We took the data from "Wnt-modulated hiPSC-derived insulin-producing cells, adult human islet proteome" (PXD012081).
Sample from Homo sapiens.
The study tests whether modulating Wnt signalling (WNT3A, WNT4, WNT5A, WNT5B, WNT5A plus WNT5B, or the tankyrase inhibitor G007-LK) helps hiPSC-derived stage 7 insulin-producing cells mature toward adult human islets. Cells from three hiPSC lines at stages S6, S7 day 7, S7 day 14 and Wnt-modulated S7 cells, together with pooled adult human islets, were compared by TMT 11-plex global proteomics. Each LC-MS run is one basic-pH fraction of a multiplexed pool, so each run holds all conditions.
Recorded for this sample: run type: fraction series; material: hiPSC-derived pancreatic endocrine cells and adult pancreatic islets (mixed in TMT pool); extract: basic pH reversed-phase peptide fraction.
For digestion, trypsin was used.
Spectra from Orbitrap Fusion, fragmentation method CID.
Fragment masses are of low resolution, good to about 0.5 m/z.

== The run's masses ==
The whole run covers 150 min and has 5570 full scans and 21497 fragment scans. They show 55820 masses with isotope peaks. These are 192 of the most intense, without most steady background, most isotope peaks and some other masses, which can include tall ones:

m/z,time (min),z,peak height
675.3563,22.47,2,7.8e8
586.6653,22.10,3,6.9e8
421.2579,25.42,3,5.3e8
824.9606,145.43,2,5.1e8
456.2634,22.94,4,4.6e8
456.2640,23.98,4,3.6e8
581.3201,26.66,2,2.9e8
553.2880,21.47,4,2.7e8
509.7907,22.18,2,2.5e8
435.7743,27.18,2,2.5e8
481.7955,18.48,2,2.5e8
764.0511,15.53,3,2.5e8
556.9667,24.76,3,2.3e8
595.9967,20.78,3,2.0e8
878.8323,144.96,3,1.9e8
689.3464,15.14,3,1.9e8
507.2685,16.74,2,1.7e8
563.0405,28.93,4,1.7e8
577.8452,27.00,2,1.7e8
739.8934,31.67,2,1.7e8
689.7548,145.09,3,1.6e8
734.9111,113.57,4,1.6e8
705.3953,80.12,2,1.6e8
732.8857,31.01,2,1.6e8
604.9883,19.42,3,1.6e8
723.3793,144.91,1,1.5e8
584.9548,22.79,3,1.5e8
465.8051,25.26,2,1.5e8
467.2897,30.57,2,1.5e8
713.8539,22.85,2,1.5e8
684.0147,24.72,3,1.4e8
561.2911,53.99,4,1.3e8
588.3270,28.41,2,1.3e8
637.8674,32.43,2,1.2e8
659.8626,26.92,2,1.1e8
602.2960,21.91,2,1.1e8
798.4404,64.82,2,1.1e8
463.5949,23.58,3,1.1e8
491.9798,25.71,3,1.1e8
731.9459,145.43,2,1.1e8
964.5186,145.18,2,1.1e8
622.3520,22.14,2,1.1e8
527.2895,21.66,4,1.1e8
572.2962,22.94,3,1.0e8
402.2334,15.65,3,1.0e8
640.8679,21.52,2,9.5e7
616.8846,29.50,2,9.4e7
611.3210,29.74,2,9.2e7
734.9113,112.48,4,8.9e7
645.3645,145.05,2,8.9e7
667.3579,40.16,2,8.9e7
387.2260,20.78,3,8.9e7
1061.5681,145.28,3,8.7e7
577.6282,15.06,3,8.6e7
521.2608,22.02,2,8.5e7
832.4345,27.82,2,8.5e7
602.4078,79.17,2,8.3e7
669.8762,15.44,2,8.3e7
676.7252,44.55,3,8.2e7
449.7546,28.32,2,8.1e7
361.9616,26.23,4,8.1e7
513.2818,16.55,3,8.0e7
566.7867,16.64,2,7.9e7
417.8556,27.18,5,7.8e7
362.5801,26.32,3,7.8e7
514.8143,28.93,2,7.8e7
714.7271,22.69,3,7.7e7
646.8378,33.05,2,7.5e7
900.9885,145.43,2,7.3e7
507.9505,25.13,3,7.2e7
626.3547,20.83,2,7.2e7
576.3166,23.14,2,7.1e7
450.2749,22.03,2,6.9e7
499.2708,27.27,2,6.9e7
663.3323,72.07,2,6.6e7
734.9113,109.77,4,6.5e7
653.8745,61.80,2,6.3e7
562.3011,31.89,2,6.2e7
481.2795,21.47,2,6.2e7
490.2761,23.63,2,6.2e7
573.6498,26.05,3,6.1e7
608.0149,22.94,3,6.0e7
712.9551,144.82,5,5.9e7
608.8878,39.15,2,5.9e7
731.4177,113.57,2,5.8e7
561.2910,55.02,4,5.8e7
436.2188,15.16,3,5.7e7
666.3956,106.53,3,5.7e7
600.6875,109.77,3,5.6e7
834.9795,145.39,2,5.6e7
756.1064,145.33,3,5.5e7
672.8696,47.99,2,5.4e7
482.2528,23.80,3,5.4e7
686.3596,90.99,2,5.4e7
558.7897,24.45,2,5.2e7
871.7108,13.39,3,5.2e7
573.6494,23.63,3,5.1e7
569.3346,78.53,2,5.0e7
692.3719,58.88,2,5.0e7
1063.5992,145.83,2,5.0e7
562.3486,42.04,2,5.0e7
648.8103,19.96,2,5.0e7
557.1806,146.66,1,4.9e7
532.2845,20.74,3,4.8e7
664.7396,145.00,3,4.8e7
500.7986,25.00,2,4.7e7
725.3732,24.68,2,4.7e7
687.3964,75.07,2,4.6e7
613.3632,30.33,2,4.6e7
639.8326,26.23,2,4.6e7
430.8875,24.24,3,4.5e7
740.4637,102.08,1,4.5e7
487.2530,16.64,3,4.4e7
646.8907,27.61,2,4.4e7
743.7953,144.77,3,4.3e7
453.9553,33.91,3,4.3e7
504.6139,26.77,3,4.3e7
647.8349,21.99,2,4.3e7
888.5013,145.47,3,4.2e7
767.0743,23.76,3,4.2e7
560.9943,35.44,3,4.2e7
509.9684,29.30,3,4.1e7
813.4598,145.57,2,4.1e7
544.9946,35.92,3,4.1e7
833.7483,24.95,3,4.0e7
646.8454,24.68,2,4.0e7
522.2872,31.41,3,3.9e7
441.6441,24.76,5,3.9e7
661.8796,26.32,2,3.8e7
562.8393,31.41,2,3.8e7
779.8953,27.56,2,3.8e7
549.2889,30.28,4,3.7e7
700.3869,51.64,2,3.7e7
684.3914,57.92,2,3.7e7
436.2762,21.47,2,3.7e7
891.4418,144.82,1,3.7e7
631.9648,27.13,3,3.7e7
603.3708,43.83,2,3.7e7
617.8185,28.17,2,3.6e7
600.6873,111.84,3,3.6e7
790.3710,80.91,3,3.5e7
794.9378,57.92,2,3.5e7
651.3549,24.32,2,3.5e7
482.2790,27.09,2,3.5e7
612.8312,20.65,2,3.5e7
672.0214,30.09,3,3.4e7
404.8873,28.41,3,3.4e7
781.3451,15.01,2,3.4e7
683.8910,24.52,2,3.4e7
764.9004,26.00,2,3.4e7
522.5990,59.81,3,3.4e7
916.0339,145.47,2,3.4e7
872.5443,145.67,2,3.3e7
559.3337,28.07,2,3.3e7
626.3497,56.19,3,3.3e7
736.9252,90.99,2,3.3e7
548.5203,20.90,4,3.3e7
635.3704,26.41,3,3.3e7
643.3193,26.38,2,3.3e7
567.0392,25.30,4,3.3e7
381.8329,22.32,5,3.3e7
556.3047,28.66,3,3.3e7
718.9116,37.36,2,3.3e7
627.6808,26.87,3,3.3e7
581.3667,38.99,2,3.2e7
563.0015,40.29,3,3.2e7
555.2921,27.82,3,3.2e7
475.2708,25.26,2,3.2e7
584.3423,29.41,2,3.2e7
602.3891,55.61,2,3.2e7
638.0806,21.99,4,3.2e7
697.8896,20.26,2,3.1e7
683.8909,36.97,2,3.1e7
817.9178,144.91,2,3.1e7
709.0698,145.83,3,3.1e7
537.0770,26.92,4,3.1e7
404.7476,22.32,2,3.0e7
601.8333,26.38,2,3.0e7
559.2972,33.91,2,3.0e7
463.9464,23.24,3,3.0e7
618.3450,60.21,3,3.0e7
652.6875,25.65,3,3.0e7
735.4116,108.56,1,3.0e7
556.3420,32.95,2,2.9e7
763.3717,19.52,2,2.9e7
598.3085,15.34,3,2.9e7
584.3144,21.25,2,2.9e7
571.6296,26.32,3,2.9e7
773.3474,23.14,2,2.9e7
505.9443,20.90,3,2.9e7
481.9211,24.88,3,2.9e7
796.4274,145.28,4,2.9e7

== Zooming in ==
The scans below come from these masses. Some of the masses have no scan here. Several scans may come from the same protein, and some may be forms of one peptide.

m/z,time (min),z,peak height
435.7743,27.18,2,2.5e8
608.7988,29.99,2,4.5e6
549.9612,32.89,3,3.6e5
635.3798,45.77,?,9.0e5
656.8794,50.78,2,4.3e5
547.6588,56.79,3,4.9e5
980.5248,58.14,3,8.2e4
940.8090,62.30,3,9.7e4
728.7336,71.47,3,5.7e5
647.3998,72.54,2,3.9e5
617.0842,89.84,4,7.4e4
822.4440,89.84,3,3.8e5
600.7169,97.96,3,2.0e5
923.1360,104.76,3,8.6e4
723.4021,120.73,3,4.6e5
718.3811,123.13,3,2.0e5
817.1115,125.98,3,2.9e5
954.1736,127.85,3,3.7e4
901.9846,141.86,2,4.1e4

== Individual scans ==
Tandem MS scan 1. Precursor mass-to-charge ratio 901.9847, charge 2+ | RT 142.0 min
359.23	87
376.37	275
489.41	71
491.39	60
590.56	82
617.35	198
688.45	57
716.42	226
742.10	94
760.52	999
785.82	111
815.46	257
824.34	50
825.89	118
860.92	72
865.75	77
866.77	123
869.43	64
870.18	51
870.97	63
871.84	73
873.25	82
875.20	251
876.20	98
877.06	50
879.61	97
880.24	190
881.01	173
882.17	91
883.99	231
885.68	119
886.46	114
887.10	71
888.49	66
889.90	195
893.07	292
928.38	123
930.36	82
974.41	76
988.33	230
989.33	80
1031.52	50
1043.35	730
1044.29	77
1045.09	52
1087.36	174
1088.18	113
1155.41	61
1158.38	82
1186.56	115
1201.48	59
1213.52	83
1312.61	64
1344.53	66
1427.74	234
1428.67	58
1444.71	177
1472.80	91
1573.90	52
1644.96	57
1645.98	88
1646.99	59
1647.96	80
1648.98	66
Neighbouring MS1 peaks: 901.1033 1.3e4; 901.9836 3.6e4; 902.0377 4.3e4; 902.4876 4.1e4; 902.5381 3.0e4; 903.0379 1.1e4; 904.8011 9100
Likeliest peptide: [+229.1629]-TQWDLTNIQDAIR
Confidence: confident
Could also be: none in contention
Annotated peaks: y_3 (359.23) | y_8 (930.36) | y_9 (1043.35) | y_10 (1158.38) | y_11 (1344.53) | y_12 (1472.80) | b_4 (760.52) | b_5 (873.25) | b_6 (974.41) | b_8 (1201.48) | b_10 (1444.71) | b_4-H2O (742.10) | b_9-NH3 (1312.61) | b_10-NH3 (1427.74) | a_3 (617.35) | precursor-H2O++ (893.07) | y_9 M+1 (1044.29) | b_10-NH3 M+1 (1428.67)

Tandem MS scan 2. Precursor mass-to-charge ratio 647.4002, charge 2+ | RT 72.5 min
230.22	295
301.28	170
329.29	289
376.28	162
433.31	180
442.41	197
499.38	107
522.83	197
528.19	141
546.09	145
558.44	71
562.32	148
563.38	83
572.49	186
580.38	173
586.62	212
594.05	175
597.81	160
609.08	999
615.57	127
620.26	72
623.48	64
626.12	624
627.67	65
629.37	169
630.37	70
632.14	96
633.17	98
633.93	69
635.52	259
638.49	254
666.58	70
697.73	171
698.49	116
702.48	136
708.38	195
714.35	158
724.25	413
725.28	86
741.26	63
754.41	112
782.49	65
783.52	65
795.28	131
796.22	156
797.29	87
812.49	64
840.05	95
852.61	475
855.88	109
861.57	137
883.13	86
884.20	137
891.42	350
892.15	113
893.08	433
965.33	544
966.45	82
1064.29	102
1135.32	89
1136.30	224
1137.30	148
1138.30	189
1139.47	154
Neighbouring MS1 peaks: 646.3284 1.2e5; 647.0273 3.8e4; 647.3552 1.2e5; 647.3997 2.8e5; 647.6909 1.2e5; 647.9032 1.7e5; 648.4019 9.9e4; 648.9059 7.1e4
Likeliest peptide: [+229.1629]-VLGSGAFGK[+229.1629]
Confidence: confident
Could also be: none in contention
Annotated peaks: y_1 (376.28) | y_2 (433.31) | y_3 (580.38) | y_5 (708.38) | y_6 (795.28) | y_7 (852.61) | y_8 (965.33) | b_1 (329.29) | b_2 (442.41) | b_3 (499.38) | b_6 (714.35) | b_7 (861.57) | y_3-H2O (562.32) | a_1 (301.28) | a_4 (558.44) | precursor-H2O++ (638.49) | y_8 M+1 (966.45)

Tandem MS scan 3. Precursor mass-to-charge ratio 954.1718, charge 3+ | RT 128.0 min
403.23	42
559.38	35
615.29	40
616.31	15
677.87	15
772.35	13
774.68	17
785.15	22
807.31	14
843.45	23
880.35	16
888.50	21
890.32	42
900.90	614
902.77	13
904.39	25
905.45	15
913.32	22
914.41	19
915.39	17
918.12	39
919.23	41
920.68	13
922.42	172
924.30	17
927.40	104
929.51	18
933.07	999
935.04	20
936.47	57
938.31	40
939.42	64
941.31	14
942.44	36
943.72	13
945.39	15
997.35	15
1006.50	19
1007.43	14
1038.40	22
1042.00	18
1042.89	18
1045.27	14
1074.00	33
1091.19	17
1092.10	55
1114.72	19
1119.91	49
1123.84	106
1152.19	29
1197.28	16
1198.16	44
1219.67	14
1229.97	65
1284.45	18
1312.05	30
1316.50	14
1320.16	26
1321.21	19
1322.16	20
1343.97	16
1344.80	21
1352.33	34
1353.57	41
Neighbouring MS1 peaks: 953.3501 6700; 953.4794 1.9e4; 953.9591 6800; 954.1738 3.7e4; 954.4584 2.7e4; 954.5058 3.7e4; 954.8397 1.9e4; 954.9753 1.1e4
Likeliest peptide: [+229.1629]-TLDNVAIVEEEK[+229.1629]M[+15.9949]EAVPDVER
Confidence: confident
Could also be: none in contention
Annotated peaks: y_3 (403.23) | y_5 (615.29) | b_3 (559.38) | b_6 (843.45) | b_12++ (900.90) | b_15++ (1074.00) | b_16++ (1123.84) | b_18++ (1229.97) | y_5 M+1 (616.31)

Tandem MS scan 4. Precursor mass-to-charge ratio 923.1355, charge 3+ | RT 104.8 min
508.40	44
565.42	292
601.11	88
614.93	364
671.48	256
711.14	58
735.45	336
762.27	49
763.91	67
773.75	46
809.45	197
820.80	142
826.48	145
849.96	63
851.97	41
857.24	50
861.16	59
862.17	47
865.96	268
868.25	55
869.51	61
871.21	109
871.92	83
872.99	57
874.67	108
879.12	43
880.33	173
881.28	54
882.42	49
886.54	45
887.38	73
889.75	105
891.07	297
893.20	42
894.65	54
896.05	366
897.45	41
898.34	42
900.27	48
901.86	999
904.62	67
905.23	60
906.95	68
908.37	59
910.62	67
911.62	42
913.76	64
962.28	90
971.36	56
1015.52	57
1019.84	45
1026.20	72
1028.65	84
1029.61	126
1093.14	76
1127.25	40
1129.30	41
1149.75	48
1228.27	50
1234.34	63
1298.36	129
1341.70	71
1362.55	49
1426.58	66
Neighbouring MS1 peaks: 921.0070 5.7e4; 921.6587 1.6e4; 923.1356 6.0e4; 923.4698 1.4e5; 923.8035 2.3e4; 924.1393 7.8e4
Likeliest peptide: [+229.1629]-RSSNEVLNVIQGNTTVDELM[+15.9949]M[+15.9949]R
Confidence: confident
Could also be: none in contention
Annotated peaks: y_5 (711.14) | y_6 (826.48) | y_9 (1127.25) | y_11 (1298.36) | y_12 (1426.58) | b_7 (1015.52) | b_8++ (565.42) | b_9++ (614.93) | b_10 (1341.70) | b_10++ (671.48) | b_11++ (735.45) | b_12++ (763.91) | b_13++ (820.80) | b_14++ (871.21) | b_16-H2O++ (962.28)

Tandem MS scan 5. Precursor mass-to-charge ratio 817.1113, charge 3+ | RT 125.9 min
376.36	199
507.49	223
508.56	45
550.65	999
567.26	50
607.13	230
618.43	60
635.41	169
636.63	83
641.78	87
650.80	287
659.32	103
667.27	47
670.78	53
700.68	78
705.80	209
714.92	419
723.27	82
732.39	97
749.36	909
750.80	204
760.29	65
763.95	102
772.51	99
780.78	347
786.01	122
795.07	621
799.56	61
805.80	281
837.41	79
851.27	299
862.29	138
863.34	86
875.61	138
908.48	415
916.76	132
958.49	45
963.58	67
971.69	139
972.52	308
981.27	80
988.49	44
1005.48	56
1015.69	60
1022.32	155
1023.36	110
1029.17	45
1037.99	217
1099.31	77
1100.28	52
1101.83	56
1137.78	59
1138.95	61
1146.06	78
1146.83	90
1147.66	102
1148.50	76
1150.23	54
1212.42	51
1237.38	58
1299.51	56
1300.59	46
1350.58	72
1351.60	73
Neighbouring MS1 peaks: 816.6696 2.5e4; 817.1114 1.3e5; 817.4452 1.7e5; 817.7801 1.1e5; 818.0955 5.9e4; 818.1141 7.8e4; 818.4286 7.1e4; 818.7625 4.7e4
Likeliest peptide: [+229.1629]-K[+229.1629]FSYDLSQC[+57.0215]INQMK[+229.1629]
Confidence: confident
Could also be: none in contention
Annotated peaks: y_1 (376.36) | y_2 (507.49) | y_3 (635.41) | y_4 (749.36) | y_5 (862.29) | y_6 (1022.32) | y_9 (1350.58) | b_5++ (550.65) | b_6++ (607.13) | b_7++ (650.80) | b_10++ (851.27) | b_13++ (1037.99) | y_3-NH3 (618.43) | y_4-NH3 (732.39) | y_6-NH3 (1005.48) | y_2 M+1 (508.56) | y_5 M+1 (863.34) | y_6 M+1 (1023.36) | y_9 M+1 (1351.60)

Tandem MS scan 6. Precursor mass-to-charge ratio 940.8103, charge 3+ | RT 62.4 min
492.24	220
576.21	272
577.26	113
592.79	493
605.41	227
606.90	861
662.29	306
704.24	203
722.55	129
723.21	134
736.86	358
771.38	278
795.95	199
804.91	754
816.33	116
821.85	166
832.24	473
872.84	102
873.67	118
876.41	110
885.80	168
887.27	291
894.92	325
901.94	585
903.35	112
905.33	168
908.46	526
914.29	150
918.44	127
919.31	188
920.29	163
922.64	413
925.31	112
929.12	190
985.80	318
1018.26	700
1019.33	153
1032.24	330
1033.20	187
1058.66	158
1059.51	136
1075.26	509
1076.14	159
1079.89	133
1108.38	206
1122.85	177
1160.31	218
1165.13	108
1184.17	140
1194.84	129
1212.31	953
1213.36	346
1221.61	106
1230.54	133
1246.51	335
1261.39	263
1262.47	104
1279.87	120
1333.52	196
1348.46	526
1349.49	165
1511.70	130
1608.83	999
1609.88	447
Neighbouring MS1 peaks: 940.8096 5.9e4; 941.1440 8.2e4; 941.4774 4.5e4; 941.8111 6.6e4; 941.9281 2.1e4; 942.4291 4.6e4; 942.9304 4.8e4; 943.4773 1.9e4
Likeliest peptide: [+229.1629]-VYLGPGSDGHPYSTQSIQQGSAVSR
Confidence: confident
Could also be: none in contention
Annotated peaks: y_6 (576.21) | y_7 (704.24) | y_8 (832.24) | y_10 (1032.24) | y_11 (1160.31) | y_12 (1261.39) | y_13 (1348.46) | y_14 (1511.70) | y_15 (1608.83) | y_15++ (804.91) | y_16++ (873.67) | y_17++ (901.94) | y_21++ (1079.89) | y_22++ (1108.38) | y_23++ (1165.13) | y_24++ (1246.51) | b_2 (492.24) | b_4 (662.29) | b_6 (816.33) | b_7 (903.35) | b_8 (1018.26) | b_9 (1075.26) | b_10 (1212.31) | b_10++ (606.90) | b_12++ (736.86) | b_15++ (894.92) | b_19++ (1122.85) | b_21++ (1194.84) | b_22++ (1230.54) | b_23++ (1279.87) | b_14-H2O++ (821.85) | b_15-H2O++ (885.80) | b_17-H2O++ (985.80) | b_22-H2O++ (1221.61) | b_8 M+1 (1019.33) | y_10 M+1 (1033.20) | b_9 M+1 (1076.14) | b_10 M+1 (1213.36) | y_12 M+1 (1262.47) | y_13 M+1 (1349.49) | y_15 M+1 (1609.88)

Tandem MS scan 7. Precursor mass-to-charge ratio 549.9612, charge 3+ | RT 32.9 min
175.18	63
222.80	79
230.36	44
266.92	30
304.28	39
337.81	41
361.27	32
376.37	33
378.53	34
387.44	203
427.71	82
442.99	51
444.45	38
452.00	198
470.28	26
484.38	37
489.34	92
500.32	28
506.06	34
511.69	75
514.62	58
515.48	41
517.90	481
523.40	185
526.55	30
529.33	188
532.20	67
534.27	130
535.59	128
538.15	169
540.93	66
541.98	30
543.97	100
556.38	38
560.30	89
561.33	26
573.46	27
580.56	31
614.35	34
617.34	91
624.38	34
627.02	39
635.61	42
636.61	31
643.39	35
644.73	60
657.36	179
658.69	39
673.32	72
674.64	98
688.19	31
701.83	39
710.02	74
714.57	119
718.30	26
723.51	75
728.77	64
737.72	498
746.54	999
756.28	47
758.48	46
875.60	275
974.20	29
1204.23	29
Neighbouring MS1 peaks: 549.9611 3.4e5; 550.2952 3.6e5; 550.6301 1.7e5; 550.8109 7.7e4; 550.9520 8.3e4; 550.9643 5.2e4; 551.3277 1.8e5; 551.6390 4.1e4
Likeliest peptide: [+229.1629]-MQAGEEVTELRR
Confidence: confident
Could also be: none in contention
Annotated peaks: y_1 (175.18) | y_3 (444.45) | y_3++ (222.80) | y_4 (573.46) | y_5 (674.64) | y_5++ (337.81) | y_7++ (452.00) | y_10++ (580.56) | y_11++ (644.73) | b_1 (361.27) | b_2 (489.34) | b_3 (560.30) | b_4 (617.34) | b_5 (746.54) | b_6 (875.60) | b_8++ (538.15) | b_11++ (737.72) | y_4-NH3 (556.38) | y_5-NH3 (657.36) | b_8-H2O++ (529.33) | y_6++ or y_10+++ (387.44) | precursor-H2O+++ (543.97) | b_3 M+1 (561.33)

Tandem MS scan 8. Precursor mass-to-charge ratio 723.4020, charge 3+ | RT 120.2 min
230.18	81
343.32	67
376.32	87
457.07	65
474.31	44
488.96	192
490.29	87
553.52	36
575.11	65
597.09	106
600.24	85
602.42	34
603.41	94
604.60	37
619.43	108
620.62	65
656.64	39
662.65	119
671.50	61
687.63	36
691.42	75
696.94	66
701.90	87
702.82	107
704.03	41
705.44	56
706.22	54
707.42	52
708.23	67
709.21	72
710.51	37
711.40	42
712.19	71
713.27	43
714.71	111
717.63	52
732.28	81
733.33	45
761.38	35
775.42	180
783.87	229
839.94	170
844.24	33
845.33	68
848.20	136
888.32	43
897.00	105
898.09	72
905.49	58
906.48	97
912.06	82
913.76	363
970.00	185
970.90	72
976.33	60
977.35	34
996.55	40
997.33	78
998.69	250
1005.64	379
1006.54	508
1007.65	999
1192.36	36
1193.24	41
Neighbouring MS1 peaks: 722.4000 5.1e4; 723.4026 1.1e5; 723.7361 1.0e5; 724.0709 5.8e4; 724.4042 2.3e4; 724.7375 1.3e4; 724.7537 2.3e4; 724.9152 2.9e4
Likeliest peptide: [+229.1629]-LMEEIMSEK[+229.1629]ENK[+229.1629]
Confidence: confident
Could also be: none in contention
Annotated peaks: y_1 (376.32) | y_2 (490.29) | y_3 (619.43) | y_5++ (553.52) | y_7++ (662.65) | y_9++ (783.87) | y_10++ (848.20) | y_11++ (913.76) | b_1 (343.32) | b_2 (474.31) | b_3 (603.41) | b_4 (732.28) | b_9++ (775.42) | b_10++ (839.94) | b_11++ (897.00) | y_3-NH3 (602.42) | b_6++ or y_4++ (488.96) | y_6++ or b_8++ (597.09) | precursor-H2O+++ (717.63) | b_3 M+1 (604.60) | b_4 M+1 (733.33)

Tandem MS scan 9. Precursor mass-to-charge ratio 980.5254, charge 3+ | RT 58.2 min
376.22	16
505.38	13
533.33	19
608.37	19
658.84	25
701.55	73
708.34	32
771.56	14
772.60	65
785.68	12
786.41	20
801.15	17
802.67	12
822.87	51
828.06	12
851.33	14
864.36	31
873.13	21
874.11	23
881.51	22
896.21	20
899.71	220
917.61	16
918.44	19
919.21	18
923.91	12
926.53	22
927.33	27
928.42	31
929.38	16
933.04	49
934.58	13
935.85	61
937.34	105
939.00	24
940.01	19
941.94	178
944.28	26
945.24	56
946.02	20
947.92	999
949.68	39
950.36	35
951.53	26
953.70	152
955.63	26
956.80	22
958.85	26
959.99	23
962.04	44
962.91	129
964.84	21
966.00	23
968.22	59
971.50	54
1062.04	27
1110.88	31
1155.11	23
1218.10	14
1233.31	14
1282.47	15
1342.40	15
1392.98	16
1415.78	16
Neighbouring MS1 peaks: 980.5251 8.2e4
Likeliest peptide: [+229.1629]-SSEPVK[+229.1629]ETVQTTQS[+79.9663]PTPVEK[+229.1629]
Confidence: probable
Could also be: [+229.1629]-SSEPVK[+229.1629]ETVQTT[+79.9663]QSPTPVEK[+229.1629] [unlikely]
Annotated peaks (best match): y_4 (701.55) | y_6 (899.71) | b_8++ (658.84) | b_10++ (772.60) | b_11++ (822.87) | b_13++ (937.34) | y_6-H2O (881.51) | y_17-H3PO4++ (1155.11) | precursor-H3PO4+++ (947.92)

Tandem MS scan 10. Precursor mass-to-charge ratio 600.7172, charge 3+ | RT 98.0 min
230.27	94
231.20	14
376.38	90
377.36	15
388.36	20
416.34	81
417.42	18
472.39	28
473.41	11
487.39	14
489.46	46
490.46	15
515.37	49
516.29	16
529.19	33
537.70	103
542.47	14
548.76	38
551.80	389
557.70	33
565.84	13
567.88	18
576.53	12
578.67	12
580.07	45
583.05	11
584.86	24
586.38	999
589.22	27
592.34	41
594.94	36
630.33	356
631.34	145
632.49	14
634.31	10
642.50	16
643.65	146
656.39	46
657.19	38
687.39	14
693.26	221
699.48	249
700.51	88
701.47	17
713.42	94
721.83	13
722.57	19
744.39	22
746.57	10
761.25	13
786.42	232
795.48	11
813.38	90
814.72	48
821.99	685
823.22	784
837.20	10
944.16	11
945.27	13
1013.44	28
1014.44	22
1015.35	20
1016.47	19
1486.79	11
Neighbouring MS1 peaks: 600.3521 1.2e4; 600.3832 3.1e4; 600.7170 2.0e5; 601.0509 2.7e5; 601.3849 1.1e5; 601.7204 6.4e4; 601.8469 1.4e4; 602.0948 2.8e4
Likeliest peptide: [+229.1629]-WVDGGK[+229.1629]PLLK[+229.1629]
Confidence: confident
Could also be: none in contention
Annotated peaks: y_1 (376.38) | y_2 (489.46) | y_4 (699.48) | y_5++ (529.19) | y_6++ (557.70) | y_7++ (586.38) | y_8++ (643.65) | y_9++ (693.26) | b_1 (416.34) | b_2 (515.37) | b_3 (630.33) | b_5 (744.39) | b_6++ (551.80) | b_8++ (656.39) | b_9++ (713.42) | y_2-NH3 (472.39) | precursor-H2O+++ (594.94) | y_1 M+1 (377.36) | b_1 M+1 (417.42) | y_2-NH3 M+1 (473.41) | y_2 M+1 (490.46) | b_2 M+1 (516.29) | b_3 M+1 (631.34) | y_4 M+1 (700.51)

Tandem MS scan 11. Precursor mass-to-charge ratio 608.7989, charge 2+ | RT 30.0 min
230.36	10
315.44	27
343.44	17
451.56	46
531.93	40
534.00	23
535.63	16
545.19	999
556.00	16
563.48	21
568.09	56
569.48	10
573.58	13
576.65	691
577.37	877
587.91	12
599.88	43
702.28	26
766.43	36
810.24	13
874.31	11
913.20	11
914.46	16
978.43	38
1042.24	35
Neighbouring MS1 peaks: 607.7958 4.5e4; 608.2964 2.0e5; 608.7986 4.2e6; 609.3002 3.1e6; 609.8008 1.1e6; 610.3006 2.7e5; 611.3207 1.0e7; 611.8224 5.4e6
Likeliest peptide: [+229.1629]-IM[+15.9949]M[+15.9949]EFER
Confidence: probable
Could also be: none in contention
Annotated peaks: b_4 (766.43) | b_6 (1042.24) | a_1 (315.44) | precursor-H2O++ (599.88)

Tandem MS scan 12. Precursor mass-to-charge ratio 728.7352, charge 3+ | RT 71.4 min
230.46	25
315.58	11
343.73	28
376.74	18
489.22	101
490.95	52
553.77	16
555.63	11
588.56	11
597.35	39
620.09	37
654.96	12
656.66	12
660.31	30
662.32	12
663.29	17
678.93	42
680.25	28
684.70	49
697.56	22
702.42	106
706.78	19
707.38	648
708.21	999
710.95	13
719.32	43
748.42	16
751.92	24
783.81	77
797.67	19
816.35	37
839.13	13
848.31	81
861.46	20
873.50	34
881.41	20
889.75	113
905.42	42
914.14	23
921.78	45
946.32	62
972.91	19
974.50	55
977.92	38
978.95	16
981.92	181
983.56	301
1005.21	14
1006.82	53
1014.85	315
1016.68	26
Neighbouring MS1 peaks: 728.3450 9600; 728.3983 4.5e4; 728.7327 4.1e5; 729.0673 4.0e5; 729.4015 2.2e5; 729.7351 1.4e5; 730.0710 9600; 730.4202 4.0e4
Likeliest peptide: [+229.1629]-LM[+15.9949]EEIMSEK[+229.1629]ENK[+229.1629]
Confidence: probable
Could also be: none in contention
Annotated peaks: y_4++ (489.22) | y_11++ (921.78) | b_5 (861.46) | b_6-H2O (974.50) | y_10++ or b_10++ (848.31)

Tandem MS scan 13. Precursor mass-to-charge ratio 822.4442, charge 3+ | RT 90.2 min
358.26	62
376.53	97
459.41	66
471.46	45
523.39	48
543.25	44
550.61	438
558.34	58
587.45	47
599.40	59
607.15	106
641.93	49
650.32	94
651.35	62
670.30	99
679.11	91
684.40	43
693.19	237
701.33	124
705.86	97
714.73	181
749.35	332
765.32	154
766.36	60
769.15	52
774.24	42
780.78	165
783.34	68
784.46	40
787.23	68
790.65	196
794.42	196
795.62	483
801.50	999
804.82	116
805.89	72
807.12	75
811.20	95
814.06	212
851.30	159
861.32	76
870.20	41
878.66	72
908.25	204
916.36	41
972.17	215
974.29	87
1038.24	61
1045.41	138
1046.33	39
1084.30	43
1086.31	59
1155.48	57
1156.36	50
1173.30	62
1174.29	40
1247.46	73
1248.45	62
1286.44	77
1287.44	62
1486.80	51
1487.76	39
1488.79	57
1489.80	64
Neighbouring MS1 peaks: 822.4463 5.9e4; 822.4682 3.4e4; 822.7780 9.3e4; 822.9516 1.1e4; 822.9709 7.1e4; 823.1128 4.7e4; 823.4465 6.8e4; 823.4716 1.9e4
Compared with scan 5, the neutral mass is about 16.00 Da heavier. The peaks in common include scan 5's b_5++, b_6++, b_7++, b_10++ and y_1. Shifted by that mass: scan 5's y_2 to 523.39, y_4 to 765.32, y_5 to 878.66.
Likeliest peptide: [+229.1629]-K[+229.1629]FSYDLSQC[+57.0215]INQM[+15.9949]K[+229.1629]
Confidence: confident
Could also be: none in contention
Annotated peaks: y_1 (376.53) | y_2 (523.39) | y_4 (765.32) | y_5 (878.66) | b_1 (587.45) | b_5++ (550.61) | b_6++ (607.15) | b_7++ (650.32) | b_8++ (714.73) | b_9++ (794.42) | b_10++ (851.30) | b_11++ (908.25) | b_12++ (972.17) | b_13++ (1045.41) | y_1-H2O (358.26) | y_11-H2O++ (814.06) | b_8-NH3++ or b_8-H2O++ (705.86) | y_4 M+1 (766.36)

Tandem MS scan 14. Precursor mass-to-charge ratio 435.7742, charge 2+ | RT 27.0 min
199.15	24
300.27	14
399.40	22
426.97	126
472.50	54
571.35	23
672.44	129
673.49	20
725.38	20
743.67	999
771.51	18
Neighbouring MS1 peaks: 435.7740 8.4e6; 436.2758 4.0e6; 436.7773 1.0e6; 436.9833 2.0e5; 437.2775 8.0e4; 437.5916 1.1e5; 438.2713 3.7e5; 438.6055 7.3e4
Likeliest peptide: [+42.0106]-ASVVLALR
Confidence: likely
Could also be: none in contention
Annotated peaks: y_4 (472.50) | y_5 (571.35) | b_3 (300.27) | b_4 (399.40) | precursor-H2O++ (426.97)

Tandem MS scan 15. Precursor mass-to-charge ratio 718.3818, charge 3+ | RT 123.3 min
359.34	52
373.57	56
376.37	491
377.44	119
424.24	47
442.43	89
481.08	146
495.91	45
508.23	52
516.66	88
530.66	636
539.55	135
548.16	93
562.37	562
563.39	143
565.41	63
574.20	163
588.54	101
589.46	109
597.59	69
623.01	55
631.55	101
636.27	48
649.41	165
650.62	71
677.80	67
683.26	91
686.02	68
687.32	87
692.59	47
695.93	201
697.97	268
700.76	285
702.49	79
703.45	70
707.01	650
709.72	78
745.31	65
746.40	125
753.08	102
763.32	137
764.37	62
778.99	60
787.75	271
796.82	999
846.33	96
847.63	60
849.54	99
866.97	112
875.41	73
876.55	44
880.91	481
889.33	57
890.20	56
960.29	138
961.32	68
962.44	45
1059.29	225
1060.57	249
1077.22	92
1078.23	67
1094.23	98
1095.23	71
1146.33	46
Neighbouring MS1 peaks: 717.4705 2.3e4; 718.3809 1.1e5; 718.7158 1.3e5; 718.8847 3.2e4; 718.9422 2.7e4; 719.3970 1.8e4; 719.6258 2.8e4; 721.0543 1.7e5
Likeliest peptide: [+229.1629]-VIFQENVSDENSWK[+229.1629]
Confidence: confident
Could also be: none in contention
Annotated peaks: y_1 (376.37) | y_2 (562.37) | y_3 (649.41) | y_4 (763.32) | y_7++ (548.16) | y_8++ (597.59) | b_2 (442.43) | b_3 (589.46) | b_5 (846.33) | b_7++ (530.66) | b_8++ (574.20) | b_9++ (631.55) | b_10++ (695.93) | b_11++ (753.08) | b_12++ (796.82) | y_4-NH3 (746.40) | y_5-NH3 (875.41) | y_8-H2O++ (588.54) | y_1 M+1 (377.44) | y_2 M+1 (563.39) | y_4 M+1 (764.37) | y_5-NH3 M+1 (876.55)

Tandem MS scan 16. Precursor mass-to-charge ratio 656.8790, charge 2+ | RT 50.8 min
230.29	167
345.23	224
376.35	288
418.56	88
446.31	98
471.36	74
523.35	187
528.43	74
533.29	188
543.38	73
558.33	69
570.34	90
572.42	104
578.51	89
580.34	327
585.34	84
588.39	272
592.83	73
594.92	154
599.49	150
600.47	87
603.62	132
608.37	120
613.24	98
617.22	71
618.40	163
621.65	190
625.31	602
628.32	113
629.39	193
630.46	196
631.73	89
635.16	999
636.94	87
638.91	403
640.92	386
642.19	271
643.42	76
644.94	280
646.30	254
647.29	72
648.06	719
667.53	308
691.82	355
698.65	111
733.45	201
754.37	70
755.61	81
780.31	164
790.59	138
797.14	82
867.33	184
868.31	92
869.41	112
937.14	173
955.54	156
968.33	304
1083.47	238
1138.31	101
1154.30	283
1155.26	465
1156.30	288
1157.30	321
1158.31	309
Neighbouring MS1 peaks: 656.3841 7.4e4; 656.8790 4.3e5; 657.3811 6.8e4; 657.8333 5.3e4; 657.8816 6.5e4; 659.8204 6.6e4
Likeliest peptide: [+229.1629]-DTSLSGFK[+229.1629]
Confidence: confident
Could also be: none in contention
Annotated peaks: y_1 (376.35) | y_2 (523.35) | y_3 (580.34) | y_4 (667.53) | y_5 (780.31) | y_6 (867.33) | y_7 (968.33) | b_1 (345.23) | b_2 (446.31) | b_3 (533.29) | b_4 (646.30) | b_5 (733.45) | b_6 (790.59) | b_4-H2O (628.32) | precursor-H2O++ (648.06) | b_4 M+1 (647.29) | y_6 M+1 (868.31)

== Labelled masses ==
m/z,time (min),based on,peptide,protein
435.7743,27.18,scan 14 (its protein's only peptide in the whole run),[+42.0106]-ASVVLALR (uncertain),"MRPL27 (or a close relative), if the peptide is right (rests on one peptide)"
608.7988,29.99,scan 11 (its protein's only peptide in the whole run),[+229.1629]-IM[+15.9949]M[+15.9949]EFER,CHMP2A (rests on one peptide)
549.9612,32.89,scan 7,[+229.1629]-MQAGEEVTELRR,RBM26
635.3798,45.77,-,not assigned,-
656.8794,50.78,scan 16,[+229.1629]-DTSLSGFK[+229.1629],SLC12A7
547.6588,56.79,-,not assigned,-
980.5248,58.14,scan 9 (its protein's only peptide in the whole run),[+229.1629]-SSEPVK[+229.1629]ETVQTTQS[+79.9663]PTPVEK[+229.1629] (site uncertain),SCAF8 (rests on one peptide)
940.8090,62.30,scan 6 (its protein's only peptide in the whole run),[+229.1629]-VYLGPGSDGHPYSTQSIQQGSAVSR,PLXNB1 (rests on one peptide)
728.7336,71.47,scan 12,[+229.1629]-LM[+15.9949]EEIMSEK[+229.1629]ENK[+229.1629],DDX5
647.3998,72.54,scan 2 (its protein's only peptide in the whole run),[+229.1629]-VLGSGAFGK[+229.1629],PDGFRA (or a close relative) (rests on one peptide)
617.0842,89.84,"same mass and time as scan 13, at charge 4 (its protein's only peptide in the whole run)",[+229.1629]-K[+229.1629]FSYDLSQC[+57.0215]INQM[+15.9949]K[+229.1629],GOLM1 (rests on one peptide)
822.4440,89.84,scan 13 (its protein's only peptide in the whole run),[+229.1629]-K[+229.1629]FSYDLSQC[+57.0215]INQM[+15.9949]K[+229.1629],GOLM1 (rests on one peptide)
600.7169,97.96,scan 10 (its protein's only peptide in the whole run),[+229.1629]-WVDGGK[+229.1629]PLLK[+229.1629],DOCK9 (rests on one peptide)
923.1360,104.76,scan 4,[+229.1629]-RSSNEVLNVIQGNTTVDELM[+15.9949]M[+15.9949]R,FAF1
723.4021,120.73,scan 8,[+229.1629]-LMEEIMSEK[+229.1629]ENK[+229.1629],DDX5
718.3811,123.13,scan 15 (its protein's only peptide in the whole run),[+229.1629]-VIFQENVSDENSWK[+229.1629],NFAT5 (rests on one peptide)
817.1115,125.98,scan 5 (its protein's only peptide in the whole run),[+229.1629]-K[+229.1629]FSYDLSQC[+57.0215]INQMK[+229.1629],GOLM1 (rests on one peptide)
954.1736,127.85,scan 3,[+229.1629]-TLDNVAIVEEEK[+229.1629]M[+15.9949]EAVPDVER,UBE2O
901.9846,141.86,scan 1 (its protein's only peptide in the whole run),[+229.1629]-TQWDLTNIQDAIR,TRUB2 (rests on one peptide)